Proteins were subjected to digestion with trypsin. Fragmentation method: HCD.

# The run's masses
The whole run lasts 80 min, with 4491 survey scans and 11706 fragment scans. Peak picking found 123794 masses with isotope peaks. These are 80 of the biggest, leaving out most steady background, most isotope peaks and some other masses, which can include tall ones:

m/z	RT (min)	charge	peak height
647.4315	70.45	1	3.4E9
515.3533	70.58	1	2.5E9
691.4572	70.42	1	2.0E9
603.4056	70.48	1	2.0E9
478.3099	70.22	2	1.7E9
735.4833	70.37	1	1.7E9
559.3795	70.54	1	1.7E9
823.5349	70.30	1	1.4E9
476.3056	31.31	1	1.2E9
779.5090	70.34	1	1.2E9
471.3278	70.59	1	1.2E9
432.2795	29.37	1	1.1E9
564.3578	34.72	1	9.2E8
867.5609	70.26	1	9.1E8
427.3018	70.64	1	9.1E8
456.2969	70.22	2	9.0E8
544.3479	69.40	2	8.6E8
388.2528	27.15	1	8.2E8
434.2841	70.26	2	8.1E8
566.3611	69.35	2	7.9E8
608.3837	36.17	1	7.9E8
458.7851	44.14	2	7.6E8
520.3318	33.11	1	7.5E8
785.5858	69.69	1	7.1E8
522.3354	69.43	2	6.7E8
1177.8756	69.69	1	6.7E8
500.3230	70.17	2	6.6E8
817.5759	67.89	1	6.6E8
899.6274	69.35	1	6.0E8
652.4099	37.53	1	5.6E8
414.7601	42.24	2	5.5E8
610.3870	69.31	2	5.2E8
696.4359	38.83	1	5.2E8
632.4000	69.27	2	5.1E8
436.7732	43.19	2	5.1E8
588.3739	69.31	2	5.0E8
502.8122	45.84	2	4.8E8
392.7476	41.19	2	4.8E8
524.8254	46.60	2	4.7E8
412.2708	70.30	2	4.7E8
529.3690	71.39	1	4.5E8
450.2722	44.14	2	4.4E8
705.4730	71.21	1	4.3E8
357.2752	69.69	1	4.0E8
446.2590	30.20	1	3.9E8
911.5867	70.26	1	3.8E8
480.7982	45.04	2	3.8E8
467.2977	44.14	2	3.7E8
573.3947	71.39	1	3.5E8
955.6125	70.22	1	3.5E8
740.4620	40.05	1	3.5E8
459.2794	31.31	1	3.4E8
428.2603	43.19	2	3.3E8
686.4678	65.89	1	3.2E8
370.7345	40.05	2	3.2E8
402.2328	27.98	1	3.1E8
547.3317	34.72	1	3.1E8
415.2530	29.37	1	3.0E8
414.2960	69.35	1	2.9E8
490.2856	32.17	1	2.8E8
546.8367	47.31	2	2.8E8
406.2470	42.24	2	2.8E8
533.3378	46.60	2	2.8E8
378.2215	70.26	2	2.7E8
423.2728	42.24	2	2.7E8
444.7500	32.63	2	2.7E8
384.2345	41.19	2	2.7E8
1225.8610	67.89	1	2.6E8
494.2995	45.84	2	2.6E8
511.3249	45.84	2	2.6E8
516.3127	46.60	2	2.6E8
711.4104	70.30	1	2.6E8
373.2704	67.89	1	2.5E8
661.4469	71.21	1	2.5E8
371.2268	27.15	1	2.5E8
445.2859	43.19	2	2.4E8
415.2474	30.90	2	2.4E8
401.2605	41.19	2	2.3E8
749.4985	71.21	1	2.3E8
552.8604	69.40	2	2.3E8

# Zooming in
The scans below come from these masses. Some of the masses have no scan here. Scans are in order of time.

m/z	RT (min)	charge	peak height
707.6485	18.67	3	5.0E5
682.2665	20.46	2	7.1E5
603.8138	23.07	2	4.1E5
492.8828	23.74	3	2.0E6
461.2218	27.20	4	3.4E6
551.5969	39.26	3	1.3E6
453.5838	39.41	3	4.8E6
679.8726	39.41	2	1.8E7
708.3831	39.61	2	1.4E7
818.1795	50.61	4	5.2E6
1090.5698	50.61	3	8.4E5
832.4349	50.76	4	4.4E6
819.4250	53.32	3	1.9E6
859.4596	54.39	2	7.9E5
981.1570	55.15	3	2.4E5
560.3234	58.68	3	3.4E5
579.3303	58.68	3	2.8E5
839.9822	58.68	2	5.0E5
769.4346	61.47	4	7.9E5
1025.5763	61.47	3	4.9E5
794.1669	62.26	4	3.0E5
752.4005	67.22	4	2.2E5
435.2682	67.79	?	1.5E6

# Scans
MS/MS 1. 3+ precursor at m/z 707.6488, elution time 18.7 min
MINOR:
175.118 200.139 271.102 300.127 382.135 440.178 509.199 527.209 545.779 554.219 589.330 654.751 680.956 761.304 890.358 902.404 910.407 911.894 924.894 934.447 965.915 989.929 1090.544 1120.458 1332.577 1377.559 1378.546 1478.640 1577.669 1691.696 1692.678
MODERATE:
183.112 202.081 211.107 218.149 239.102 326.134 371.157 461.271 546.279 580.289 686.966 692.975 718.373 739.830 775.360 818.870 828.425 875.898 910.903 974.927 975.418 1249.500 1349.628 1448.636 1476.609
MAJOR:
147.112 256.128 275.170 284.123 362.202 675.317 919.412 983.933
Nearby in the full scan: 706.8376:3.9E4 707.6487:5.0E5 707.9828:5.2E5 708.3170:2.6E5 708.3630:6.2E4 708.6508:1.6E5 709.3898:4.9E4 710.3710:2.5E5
Best candidate: (cam)-PESNSAEGSDRSEEQVSGAK - 75%
Ions assigned: y1 at 147.11, y2 at 218.15, y3 at 275.17, y4 at 362.20, y5 at 461.27, y6 at 589.33, y7 at 718.37, y9 at 934.45, y10 at 1090.54, y10++ at 545.78, y13 at 1349.63, y13++ at 675.32, y14++ at 739.83, y15++ at 775.36, y16++ at 818.87, y17++ at 875.90, y18++ at 919.41, y19++ at 983.93, b2 at 284.12, b3 at 371.16, y2-H2O at 200.14, y18-H2O++ at 910.41, y18-NH3++ at 910.90, y19-H2O++ at 974.93, y19-NH3++ at 975.42, b5-H2O at 554.22, a2 at 256.13, int. SN at 202.08, y10++ isotope at 546.28

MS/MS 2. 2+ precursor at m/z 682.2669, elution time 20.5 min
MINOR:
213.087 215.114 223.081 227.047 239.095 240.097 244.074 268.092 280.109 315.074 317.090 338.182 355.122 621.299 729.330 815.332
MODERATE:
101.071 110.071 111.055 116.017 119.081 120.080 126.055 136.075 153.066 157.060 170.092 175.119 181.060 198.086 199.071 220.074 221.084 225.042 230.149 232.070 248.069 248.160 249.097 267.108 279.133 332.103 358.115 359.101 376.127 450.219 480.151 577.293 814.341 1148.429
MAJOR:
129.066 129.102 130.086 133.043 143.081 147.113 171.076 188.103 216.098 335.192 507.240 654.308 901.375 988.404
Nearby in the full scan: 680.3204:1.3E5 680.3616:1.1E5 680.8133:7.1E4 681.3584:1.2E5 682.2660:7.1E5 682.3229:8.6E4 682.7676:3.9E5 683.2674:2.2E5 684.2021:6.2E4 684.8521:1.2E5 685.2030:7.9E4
Best candidate: NTC(cam)SSC(cam)FGDSTK - 99%
Ions assigned: y1 at 147.11, y2 at 248.16, y3 at 335.19, y4 at 450.22, y5 at 507.24, y6 at 654.31, y7 at 814.34, y8 at 901.38, y9 at 988.40, y10 at 1148.43, b2 at 216.10, b3 at 376.13, y1-H2O at 129.10, y1-NH3 at 130.09, y2-H2O at 230.15, b2-H2O at 198.09, b2-NH3 at 199.07, b3-H2O at 358.12, b3-NH3 at 359.10, a2 at 188.10, int. C(cam)S-CO at 220.07, int. C(cam)S at 248.07, int. C(cam)FGD at 480.15, imm F at 120.08, imm C(cam) at 133.04

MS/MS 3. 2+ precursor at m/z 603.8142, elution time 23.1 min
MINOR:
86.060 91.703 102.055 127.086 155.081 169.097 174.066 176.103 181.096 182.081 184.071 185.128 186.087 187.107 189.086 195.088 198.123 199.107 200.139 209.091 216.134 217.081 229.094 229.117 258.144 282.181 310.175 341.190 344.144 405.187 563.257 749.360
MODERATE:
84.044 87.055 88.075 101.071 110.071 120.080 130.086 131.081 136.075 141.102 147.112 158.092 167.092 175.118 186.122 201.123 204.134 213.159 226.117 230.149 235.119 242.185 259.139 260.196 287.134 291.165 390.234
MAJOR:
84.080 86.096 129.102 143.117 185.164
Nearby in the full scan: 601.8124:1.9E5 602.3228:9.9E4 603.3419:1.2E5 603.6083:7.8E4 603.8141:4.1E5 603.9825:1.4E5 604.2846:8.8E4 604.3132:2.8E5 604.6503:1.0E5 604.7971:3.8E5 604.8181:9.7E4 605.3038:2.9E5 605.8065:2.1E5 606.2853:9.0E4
Best candidate: unidentified

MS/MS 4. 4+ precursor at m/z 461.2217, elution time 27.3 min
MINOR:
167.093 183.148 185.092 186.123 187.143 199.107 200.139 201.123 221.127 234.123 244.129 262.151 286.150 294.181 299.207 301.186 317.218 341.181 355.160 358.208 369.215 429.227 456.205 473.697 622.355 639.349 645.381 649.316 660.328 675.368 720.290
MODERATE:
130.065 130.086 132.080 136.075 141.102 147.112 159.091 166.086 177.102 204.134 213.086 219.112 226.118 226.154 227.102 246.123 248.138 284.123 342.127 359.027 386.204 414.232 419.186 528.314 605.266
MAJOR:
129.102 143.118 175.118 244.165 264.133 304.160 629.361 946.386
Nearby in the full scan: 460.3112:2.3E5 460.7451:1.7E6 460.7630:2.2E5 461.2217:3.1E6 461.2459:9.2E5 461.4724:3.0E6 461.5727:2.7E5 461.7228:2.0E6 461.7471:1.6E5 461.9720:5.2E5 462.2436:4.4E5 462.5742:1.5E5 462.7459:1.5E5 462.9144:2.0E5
Best candidate: (cam)-IKDPDAAKPEDWDER - 75%
Ions assigned: y1 at 175.12, y2 at 304.16, y3 at 419.19, y4 at 605.27, y5 at 720.29, y7 at 946.39, y7++ at 473.70, b2 at 299.21, b3 at 414.23, y2-H2O at 286.15, b2-H2O++ at 141.10, b3-NH3++ at 199.11, a1 at 143.12, int. PDA at 284.12, int. KDP at 341.18, int. PED at 342.13, int. PDAA at 355.16, int. DAAK at 386.20, int. KDPD at 456.21, imm W at 159.09

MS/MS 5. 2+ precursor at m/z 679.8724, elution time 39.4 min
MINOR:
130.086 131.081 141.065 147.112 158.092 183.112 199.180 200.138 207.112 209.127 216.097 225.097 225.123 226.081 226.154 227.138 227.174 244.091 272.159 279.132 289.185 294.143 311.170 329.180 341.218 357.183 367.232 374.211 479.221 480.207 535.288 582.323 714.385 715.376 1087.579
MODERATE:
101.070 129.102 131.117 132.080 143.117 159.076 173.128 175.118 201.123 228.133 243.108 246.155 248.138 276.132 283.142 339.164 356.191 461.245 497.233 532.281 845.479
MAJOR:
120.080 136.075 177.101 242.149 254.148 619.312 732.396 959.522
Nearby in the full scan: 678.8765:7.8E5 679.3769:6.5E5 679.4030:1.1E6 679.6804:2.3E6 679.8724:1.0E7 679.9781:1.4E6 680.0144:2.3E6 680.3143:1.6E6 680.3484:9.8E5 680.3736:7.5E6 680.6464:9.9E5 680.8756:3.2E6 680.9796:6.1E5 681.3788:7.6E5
Best candidate: ASLQNLLSASQAR - 99%
Ions assigned: y1 at 175.12, y2 at 246.16, y3 at 374.21, y4 at 461.25, y5 at 532.28, y6 at 619.31, y7 at 732.40, y8 at 845.48, y9 at 959.52, y10 at 1087.58, b2 at 159.08, b3 at 272.16, y1-NH3 at 158.09, y3-NH3 at 357.18, y7-H2O at 714.39, y7-NH3 at 715.38, y10-H2O++ at 535.29, b2-H2O at 141.07, b3-H2O at 254.15, b5-NH3 at 497.23, a2 at 131.08, int. SL-CO at 173.13, int. SL-H2O at 183.11, int. LL-CO at 199.18, int. NL-CO at 200.14, int. SL at 201.12, int. SQ at 216.10, int. LL at 227.17, int. NL at 228.13, int. LQ at 242.15, int. QN at 243.11, int. SLQ-H2O at 311.17, int. SLQ at 329.18, int. NLL at 341.22, int. LQN at 356.19, imm Q at 101.07

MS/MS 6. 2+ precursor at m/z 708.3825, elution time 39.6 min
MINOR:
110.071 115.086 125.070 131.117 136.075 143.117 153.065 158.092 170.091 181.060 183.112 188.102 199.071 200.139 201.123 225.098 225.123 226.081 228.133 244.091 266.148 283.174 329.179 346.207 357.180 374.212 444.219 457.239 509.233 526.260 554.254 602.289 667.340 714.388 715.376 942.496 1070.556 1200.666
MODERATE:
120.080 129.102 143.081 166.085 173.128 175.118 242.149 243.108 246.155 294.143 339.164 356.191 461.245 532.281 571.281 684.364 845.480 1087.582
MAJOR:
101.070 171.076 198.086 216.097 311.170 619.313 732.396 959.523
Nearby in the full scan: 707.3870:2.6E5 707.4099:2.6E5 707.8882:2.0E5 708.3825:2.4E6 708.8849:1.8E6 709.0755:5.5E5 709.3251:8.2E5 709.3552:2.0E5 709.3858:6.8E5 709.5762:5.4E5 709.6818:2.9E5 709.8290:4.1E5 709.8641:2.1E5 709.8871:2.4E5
Relative to scan 5, this peptide measures about 57.02 Da heavier. Shared peaks include that scan's y3, y4, y5, y6, y7, y8, y9 and y10. Moved by the same mass: scan 5's b2 to 216.10, b3 to 329.18.
Best candidate: (cam)-ASLQNLLSASQAR - 70%
Ions assigned: y1 at 175.12, y2 at 246.16, y3 at 374.21, y4 at 461.25, y5 at 532.28, y6 at 619.31, y7 at 732.40, y8 at 845.48, y9 at 959.52, y10 at 1087.58, y11 at 1200.67, b2 at 216.10, b3 at 329.18, b4 at 457.24, b5 at 571.28, b6 at 684.36, y1-NH3 at 158.09, y4-NH3 at 444.22, y6-NH3 at 602.29, y7-H2O at 714.39, y7-NH3 at 715.38, y9-NH3 at 942.50, y10-NH3 at 1070.56, b2-H2O at 198.09, b3-H2O at 311.17, b5-NH3 at 554.25, b6-NH3 at 667.34, a1 at 101.07, a2 at 188.10, int. SL-CO at 173.13, int. SL-H2O at 183.11, int. NL-CO at 200.14, int. SL at 201.12, int. NL at 228.13, int. LQ at 242.15, int. QN at 243.11, int. LQN at 356.19

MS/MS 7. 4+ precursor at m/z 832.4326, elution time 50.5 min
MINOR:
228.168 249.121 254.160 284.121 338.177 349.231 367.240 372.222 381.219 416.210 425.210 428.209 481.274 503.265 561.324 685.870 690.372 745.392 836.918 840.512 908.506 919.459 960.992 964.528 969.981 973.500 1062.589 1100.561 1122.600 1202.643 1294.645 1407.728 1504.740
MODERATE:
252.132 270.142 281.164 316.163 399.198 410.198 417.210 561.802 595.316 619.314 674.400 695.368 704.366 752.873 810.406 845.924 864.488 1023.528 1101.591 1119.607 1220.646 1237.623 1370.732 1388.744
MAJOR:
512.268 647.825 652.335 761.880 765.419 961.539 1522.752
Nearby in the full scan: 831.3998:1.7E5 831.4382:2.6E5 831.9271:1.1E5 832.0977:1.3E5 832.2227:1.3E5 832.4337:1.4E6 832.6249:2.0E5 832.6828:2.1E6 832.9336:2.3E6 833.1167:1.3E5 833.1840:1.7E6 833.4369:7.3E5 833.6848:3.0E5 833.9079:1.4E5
Best candidate: RPIH(cam)LSFDVDGLDPAFTPATGTPVLGGLSYR - 65%; (cam)-RPIHLSFDVDGLDPAFTPATGTPVLGGLSYR - 20%
Ions assigned for the leading candidate: y2 at 338.18, y3 at 425.21, y5 at 595.32, y6 at 652.34, y7 at 765.42, y8 at 864.49, y9 at 961.54, y9++ at 481.27, y10 at 1062.59, y11 at 1119.61, y12 at 1220.65, y14 at 1388.74, y15++ at 745.39, b2 at 254.16, b3 at 367.24, b4 at 561.32, b4++ at 281.16, b5 at 674.40, b6++ at 381.22, b7 at 908.51, b8 at 1023.53, b8++ at 512.27, b9 at 1122.60, b9++ at 561.80, b10 at 1237.62, b10++ at 619.31, b11 at 1294.65, b11++ at 647.83, b12 at 1407.73, b12++ at 704.37, b13 at 1522.75, b13++ at 761.88, b14++ at 810.41, b15++ at 845.92, b16++ at 919.46, b17++ at 969.98, y11-H2O at 1101.59, y12-H2O at 1202.64, y14-H2O at 1370.73, y14-H2O++ at 685.87, b3-H2O at 349.23, b8-H2O++ at 503.27, b12-H2O++ at 695.37, b13-H2O at 1504.74, b13-H2O++ at 752.87, b15-H2O++ at 836.92, int. FT at 249.12, int. TPA-H2O at 252.13, int. TPA at 270.14, int. DPA at 284.12, int. PAF at 316.16, int. PAFT at 417.21, int. PATGT at 428.21

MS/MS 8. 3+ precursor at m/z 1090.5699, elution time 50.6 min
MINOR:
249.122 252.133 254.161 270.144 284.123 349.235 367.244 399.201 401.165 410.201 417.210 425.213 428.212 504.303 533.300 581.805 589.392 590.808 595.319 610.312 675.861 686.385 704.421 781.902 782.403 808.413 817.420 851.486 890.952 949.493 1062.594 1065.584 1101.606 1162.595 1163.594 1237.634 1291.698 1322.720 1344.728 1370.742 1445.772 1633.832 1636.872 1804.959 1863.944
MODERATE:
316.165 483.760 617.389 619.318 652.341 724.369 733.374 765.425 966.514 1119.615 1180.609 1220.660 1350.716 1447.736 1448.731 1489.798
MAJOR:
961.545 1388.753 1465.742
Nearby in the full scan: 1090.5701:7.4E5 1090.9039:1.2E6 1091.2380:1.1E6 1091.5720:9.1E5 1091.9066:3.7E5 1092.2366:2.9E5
Best candidate: RPIHLSFDVDGLDPAFTPATGTPVLGGLSYR - 99%
Ions assigned: y3 at 425.21, y5 at 595.32, y6 at 652.34, y7 at 765.43, y9 at 961.55, y10 at 1062.59, y11 at 1119.62, y12 at 1220.66, y13 at 1291.70, y14 at 1388.75, y15 at 1489.80, y16 at 1636.87, y18 at 1804.96, b2 at 254.16, b3 at 367.24, b4 at 504.30, b5 at 617.39, b6 at 704.42, b7 at 851.49, b8 at 966.51, b8++ at 483.76, b9 at 1065.58, b9++ at 533.30, b10 at 1180.61, b10++ at 590.81, b11 at 1237.63, b11++ at 619.32, b12 at 1350.72, b12++ at 675.86, b13 at 1465.74, b13++ at 733.37, b14++ at 781.90, b15 at 1633.83, b15++ at 817.42, b16++ at 890.95, y11-H2O at 1101.61, y14-H2O at 1370.74, b3-H2O at 349.24, b8-NH3 at 949.49, b10-H2O at 1162.60, b10-NH3 at 1163.59, b10-H2O++ at 581.81, b11-H2O++ at 610.31, b13-H2O at 1447.74, b13-H2O++ at 724.37, b15-H2O++ at 808.41, b17-H2O at 1863.94, a5 at 589.39, a12 at 1322.72, int. FT at 249.12, int. TPA-H2O at 252.13, int. TPA at 270.14, int. DPA at 284.12, int. PAF at 316.17, int. DGLD at 401.17, int. PAFT at 417.21, int. PATGT at 428.21, b14++ isotope at 782.40, b13-H2O isotope at 1448.73

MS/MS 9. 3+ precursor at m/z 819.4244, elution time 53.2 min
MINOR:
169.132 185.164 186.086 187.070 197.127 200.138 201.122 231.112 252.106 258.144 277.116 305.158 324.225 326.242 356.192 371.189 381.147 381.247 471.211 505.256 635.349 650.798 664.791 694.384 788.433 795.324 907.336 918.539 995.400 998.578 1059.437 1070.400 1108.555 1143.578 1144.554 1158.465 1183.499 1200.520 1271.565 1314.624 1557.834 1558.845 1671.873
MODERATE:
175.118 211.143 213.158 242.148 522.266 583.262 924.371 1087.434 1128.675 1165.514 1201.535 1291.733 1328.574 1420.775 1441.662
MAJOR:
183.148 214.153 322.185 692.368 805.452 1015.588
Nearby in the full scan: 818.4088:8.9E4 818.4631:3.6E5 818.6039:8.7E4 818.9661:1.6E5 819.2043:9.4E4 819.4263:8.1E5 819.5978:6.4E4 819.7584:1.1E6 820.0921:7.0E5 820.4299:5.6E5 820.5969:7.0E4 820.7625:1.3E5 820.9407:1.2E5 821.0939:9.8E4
Best candidate: (cam)-IANDNSLNHEYLPILGLAEFR - 80%
Ions assigned: y1 at 175.12, y2 at 322.19, y4 at 522.27, y5 at 635.35, y6 at 692.37, y7 at 805.45, y8 at 918.54, y9 at 1015.59, y10 at 1128.68, y11 at 1291.73, y12 at 1420.78, y13 at 1557.83, y14 at 1671.87, y20++ at 1143.58, b2 at 242.15, b3 at 356.19, b10 at 1165.51, b10++ at 583.26, b11 at 1328.57, b11++ at 664.79, b12 at 1441.66, y2-NH3 at 305.16, y7-NH3 at 788.43, a2 at 214.15, int. LP-CO at 183.15, int. AN at 186.09, int. SL at 201.12, int. LP at 211.14, int. NH at 252.11, int. EF at 277.12, int. LPI at 324.23, int. GLAE at 371.19, int. NHE at 381.15, int. PILG at 381.25, y13 isotope at 1558.85

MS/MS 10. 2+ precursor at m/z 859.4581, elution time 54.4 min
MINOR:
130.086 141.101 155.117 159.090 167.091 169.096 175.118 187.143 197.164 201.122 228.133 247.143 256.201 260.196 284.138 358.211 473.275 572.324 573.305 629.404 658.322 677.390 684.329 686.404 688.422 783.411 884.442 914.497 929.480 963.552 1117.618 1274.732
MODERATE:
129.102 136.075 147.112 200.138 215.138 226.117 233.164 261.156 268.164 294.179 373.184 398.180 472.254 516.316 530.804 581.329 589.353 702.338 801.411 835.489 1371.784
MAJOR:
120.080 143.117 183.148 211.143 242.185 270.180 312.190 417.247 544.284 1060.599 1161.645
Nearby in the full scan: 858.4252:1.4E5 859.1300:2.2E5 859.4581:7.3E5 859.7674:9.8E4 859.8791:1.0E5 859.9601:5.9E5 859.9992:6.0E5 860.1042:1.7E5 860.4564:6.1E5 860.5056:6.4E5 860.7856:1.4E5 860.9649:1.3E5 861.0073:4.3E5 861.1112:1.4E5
Best candidate: (cam)-IVFVLC(cam)SALNPWNK - 75%
Ions assigned: y1 at 147.11, y2 at 261.16, y4 at 544.28, y5 at 658.32, y8 at 929.48, b2 at 270.18, b3 at 417.25, b4 at 516.32, b5 at 629.40, y1-H2O at 129.10, y1-NH3 at 130.09, a1 at 143.12, a2 at 242.19, int. LN-CO at 200.14, int. LN at 228.13, int. VF at 247.14, int. PW at 284.14, int. NPW at 398.18, imm F at 120.08, imm W at 159.09

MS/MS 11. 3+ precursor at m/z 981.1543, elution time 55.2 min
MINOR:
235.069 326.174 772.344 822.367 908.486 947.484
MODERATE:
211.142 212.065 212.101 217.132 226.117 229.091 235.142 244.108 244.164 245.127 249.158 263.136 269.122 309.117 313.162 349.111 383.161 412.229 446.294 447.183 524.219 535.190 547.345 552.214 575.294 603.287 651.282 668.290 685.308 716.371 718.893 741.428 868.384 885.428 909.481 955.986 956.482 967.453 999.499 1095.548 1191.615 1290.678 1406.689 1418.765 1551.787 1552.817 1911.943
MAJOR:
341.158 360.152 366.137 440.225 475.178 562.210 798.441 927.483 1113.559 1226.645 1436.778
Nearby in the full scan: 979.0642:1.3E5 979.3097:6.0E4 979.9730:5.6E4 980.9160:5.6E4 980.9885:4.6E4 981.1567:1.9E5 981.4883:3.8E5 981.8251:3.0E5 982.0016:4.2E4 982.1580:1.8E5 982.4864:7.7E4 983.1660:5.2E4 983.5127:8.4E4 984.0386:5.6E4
Best candidate: NNPGWVYISPFDDPLIWEGH(cam)TSLVK - 90%
Ions assigned: y4 at 446.29, y5 at 547.35, y6 at 741.43, y7 at 798.44, y8 at 927.48, y9 at 1113.56, y10 at 1226.65, y12 at 1436.78, y12++ at 718.89, y13 at 1551.79, y16++ at 955.99, y17++ at 999.50, b2 at 229.09, b4 at 383.16, y8-H2O at 909.48, y9-H2O at 1095.55, y12-H2O at 1418.77, b2-NH3 at 212.07, b3-NH3 at 309.12, b4-NH3 at 366.14, b5-NH3 at 552.21, b6-NH3 at 651.28, int. PL at 211.14, int. NP at 212.10, int. PF-CO at 217.13, int. VY-CO at 235.14, int. GW at 244.11, int. PF at 245.13, int. VY at 263.14, int. NPG at 269.12, int. PGW at 341.16, int. PFD at 360.15, int. PGWV at 440.23, int. SPFD at 447.18, int. PFDD at 475.18, int. PGWVY at 603.29, int. PGWVYI at 716.37, y16++ isotope at 956.48

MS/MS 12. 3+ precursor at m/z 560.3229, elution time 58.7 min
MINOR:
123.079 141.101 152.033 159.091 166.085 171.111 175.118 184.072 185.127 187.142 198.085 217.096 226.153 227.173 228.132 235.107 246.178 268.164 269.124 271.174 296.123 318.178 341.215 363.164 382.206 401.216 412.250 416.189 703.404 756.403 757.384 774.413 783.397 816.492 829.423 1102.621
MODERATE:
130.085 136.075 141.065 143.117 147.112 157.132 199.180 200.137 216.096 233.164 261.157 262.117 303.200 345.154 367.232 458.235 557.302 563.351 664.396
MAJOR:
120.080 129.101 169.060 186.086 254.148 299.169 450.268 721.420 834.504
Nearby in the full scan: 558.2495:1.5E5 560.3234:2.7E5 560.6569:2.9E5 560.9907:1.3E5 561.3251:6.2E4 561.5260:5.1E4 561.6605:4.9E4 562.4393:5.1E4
Best candidate: ANIIFNTALGTIFGVK - 99%
Ions assigned: y1 at 147.11, y2 at 246.18, y3 at 303.20, y4 at 450.27, y5 at 563.35, y6 at 664.40, y7 at 721.42, y8 at 834.50, b2 at 186.09, b3 at 299.17, b4 at 412.25, b7 at 774.41, y1-H2O at 129.10, y1-NH3 at 130.09, y7-H2O at 703.40, y8-H2O at 816.49, y11-H2O at 1102.62, b2-NH3 at 169.06, b7-H2O at 756.40, b7-NH3 at 757.38, a3 at 271.17, int. LG-CO at 143.12, int. AL-CO at 157.13, int. LG at 171.11, int. AL at 185.13, int. NT-H2O at 198.09, int. II-CO at 199.18, int. NI-CO at 200.14, int. NT at 216.10, int. II at 227.17, int. NI at 228.13, int. IF-CO at 233.16, int. IF at 261.16, int. FN at 262.12, int. IFG at 318.18, int. NII at 341.22, int. FNT-H2O at 345.15, int. FNT at 363.16, imm F at 120.08

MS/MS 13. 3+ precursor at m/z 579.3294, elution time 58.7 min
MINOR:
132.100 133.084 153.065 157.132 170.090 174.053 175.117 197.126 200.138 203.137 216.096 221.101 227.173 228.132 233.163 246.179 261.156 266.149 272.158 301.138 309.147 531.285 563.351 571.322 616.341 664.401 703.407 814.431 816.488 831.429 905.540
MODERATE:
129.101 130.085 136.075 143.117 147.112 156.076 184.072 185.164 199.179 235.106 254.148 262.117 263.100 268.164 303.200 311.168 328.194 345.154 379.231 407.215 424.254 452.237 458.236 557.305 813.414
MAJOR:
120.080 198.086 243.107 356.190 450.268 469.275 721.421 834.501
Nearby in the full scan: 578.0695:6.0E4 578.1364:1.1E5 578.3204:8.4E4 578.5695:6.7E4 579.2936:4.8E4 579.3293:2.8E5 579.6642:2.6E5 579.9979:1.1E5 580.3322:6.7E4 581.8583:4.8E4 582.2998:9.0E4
Relative to scan 12, the neutral mass is about 57.02 Da heavier. Recurring here: that scan's y1, y2, y3, y4, y5, y6, y7 and y8. Moved by the same mass: that scan's b2 to 243.11, b3 to 356.19, b4 to 469.28, b7 to 831.43.
Best candidate: (cam)-ANIIFNTALGTIFGVK - 75%
Ions assigned: y1 at 147.11, y2 at 246.18, y3 at 303.20, y4 at 450.27, y5 at 563.35, y6 at 664.40, y7 at 721.42, y8 at 834.50, y9 at 905.54, b2 at 243.11, b3 at 356.19, b4 at 469.28, b5 at 616.34, b7 at 831.43, y1-H2O at 129.10, y1-NH3 at 130.09, y7-H2O at 703.41, y8-H2O at 816.49, b7-H2O at 813.41, a3 at 328.19, int. NT-H2O at 198.09, int. II-CO at 199.18, int. NI-CO at 200.14, int. NT at 216.10, int. II at 227.17, int. NI at 228.13, int. IF-CO at 233.16, int. LGT-H2O at 254.15, int. IF at 261.16, int. FN at 262.12, int. LGT at 272.16, imm F at 120.08

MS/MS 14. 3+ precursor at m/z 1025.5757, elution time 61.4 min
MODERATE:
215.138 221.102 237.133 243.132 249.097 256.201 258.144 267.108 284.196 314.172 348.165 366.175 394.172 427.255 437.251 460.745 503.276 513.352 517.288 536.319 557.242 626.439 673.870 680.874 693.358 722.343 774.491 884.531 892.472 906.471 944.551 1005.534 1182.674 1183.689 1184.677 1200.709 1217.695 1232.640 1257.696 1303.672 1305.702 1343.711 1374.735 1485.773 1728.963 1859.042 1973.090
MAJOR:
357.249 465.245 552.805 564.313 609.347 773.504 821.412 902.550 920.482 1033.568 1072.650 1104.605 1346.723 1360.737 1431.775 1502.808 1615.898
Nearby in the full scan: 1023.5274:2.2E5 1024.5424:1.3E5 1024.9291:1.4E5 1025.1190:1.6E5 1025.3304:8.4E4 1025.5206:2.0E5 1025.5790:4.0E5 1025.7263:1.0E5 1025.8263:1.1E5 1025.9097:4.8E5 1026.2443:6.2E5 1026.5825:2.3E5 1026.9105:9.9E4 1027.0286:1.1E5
Best candidate: VVEHVEQVLAIELLAAC(cam)QGIEFLRPLK - 99%
Ions assigned: y3 at 357.25, y4 at 513.35, y5 at 626.44, y6 at 773.50, y7 at 902.55, y9 at 1072.65, y10 at 1200.71, y11 at 1360.74, y11++ at 680.87, y12 at 1431.78, y13 at 1502.81, y14 at 1615.90, b4 at 465.25, b5 at 564.31, b6 at 693.36, b7 at 821.41, b8 at 920.48, b8++ at 460.75, b9 at 1033.57, b9++ at 517.29, b10 at 1104.61, b10++ at 552.81, b11 at 1217.70, b11++ at 609.35, b12 at 1346.72, b12++ at 673.87, y7-H2O at 884.53, y10-NH3 at 1183.69, y11-NH3 at 1343.71, y21-H2O++ at 1182.67, a4 at 437.25, a5 at 536.32, int. IE-CO at 215.14, int. HV at 237.13, int. IE at 243.13, int. EH-H2O at 249.10, int. EH at 267.11, int. VLA at 284.20, int. AIE at 314.17, int. VEH-H2O at 348.17, int. VEH at 366.18, int. LAIE at 427.26

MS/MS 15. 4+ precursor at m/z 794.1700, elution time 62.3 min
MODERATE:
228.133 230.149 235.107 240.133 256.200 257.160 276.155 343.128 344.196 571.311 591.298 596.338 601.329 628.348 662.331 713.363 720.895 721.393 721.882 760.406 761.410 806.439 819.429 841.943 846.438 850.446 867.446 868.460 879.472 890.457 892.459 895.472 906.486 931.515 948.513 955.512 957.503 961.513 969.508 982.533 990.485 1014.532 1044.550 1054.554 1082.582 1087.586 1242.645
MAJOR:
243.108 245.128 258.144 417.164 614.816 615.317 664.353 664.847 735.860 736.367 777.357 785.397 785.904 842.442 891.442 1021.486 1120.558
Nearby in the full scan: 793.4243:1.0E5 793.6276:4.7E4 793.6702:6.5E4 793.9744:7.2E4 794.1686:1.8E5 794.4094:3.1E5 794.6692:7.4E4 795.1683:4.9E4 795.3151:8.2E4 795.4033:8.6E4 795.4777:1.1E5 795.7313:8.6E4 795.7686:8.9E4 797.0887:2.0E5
Best candidate: SFPFVSKTLGVDFIDVATKVMIGESIDEK selected as M+1 - 90%
Ions assigned: y2 at 276.16, y5 at 591.30, y7 at 777.36, y8 at 890.46, y9 at 1021.49, y10 at 1120.56, y14++ at 760.41, b2 at 235.11, b13++ at 713.36, y2-H2O at 258.14, b14-NH3++ at 761.41, b16-NH3++ at 868.46

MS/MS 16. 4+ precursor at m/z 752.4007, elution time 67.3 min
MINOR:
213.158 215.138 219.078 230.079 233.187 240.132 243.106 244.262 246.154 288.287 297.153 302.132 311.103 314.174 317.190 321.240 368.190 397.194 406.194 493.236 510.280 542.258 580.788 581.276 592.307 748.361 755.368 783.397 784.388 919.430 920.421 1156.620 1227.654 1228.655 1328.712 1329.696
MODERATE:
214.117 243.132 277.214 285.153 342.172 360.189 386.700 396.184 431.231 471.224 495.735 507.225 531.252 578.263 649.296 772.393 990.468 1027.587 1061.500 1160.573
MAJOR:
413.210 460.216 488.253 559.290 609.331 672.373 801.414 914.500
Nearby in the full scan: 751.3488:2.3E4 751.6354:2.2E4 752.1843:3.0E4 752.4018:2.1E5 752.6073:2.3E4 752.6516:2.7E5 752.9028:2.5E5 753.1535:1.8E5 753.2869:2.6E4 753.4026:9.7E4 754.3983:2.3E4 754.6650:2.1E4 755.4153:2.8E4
Best candidate: (cam)-VGAGAPVYM(ox)AAVLEYLTAEILELAGNAAR - 35%
Ions assigned: y2 at 246.15, y3 at 317.19, y4 at 431.23, y5 at 488.25, y6 at 559.29, y7 at 672.37, y8 at 801.41, y9 at 914.50, y10 at 1027.59, y11 at 1156.62, y12 at 1227.65, y13 at 1328.71, b2 at 214.12, b3 at 285.15, b4 at 342.17, b5 at 413.21, b7 at 609.33, b8 at 772.39, b9 at 919.43, b10 at 990.47, b11 at 1061.50, b12 at 1160.57, y5-NH3 at 471.22, y6-NH3 at 542.26, y8-H2O at 783.40, y8-NH3 at 784.39, int. VL at 213.16, int. LT at 215.14, int. M(ox)A at 219.08, int. AGN at 243.11, int. LE at 243.13, int. AGAP at 297.15, int. TAE at 302.13, int. YM(ox) at 311.10, int. PVY at 360.19, int. LEY at 406.19, int. PVYM(ox) at 507.23, int. PVYM(ox)A at 578.26, int. PVYM(ox)AA at 649.30, y12 isotope at 1228.66

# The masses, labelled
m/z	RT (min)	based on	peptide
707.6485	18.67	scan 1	(cam)-PESNSAEGSDRSEEQVSGAK (uncertain)
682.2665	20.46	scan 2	NTC(cam)SSC(cam)FGDSTK
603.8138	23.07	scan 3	not assigned
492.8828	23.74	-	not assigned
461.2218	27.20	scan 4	(cam)-IKDPDAAKPEDWDER (uncertain)
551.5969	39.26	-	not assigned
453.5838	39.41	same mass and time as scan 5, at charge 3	ASLQNLLSASQAR
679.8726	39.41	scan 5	ASLQNLLSASQAR
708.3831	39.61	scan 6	(cam)-ASLQNLLSASQAR (uncertain)
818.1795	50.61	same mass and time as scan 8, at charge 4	RPIHLSFDVDGLDPAFTPATGTPVLGGLSYR
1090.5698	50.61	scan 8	RPIHLSFDVDGLDPAFTPATGTPVLGGLSYR
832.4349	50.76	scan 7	RPIH(cam)LSFDVDGLDPAFTPATGTPVLGGLSYR (site uncertain)
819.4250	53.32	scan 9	(cam)-IANDNSLNHEYLPILGLAEFR (uncertain)
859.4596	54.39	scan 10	(cam)-IVFVLC(cam)SALNPWNK (uncertain)
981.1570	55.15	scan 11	NNPGWVYISPFDDPLIWEGH(cam)TSLVK
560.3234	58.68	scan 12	ANIIFNTALGTIFGVK
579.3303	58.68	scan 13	(cam)-ANIIFNTALGTIFGVK (uncertain)
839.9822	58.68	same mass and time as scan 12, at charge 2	ANIIFNTALGTIFGVK
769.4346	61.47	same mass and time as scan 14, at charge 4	VVEHVEQVLAIELLAAC(cam)QGIEFLRPLK
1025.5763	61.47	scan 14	VVEHVEQVLAIELLAAC(cam)QGIEFLRPLK
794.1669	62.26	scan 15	SFPFVSKTLGVDFIDVATKVMIGESIDEK selected as M+1
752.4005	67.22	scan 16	(cam)-VGAGAPVYM(ox)AAVLEYLTAEILELAGNAAR (only a guess)
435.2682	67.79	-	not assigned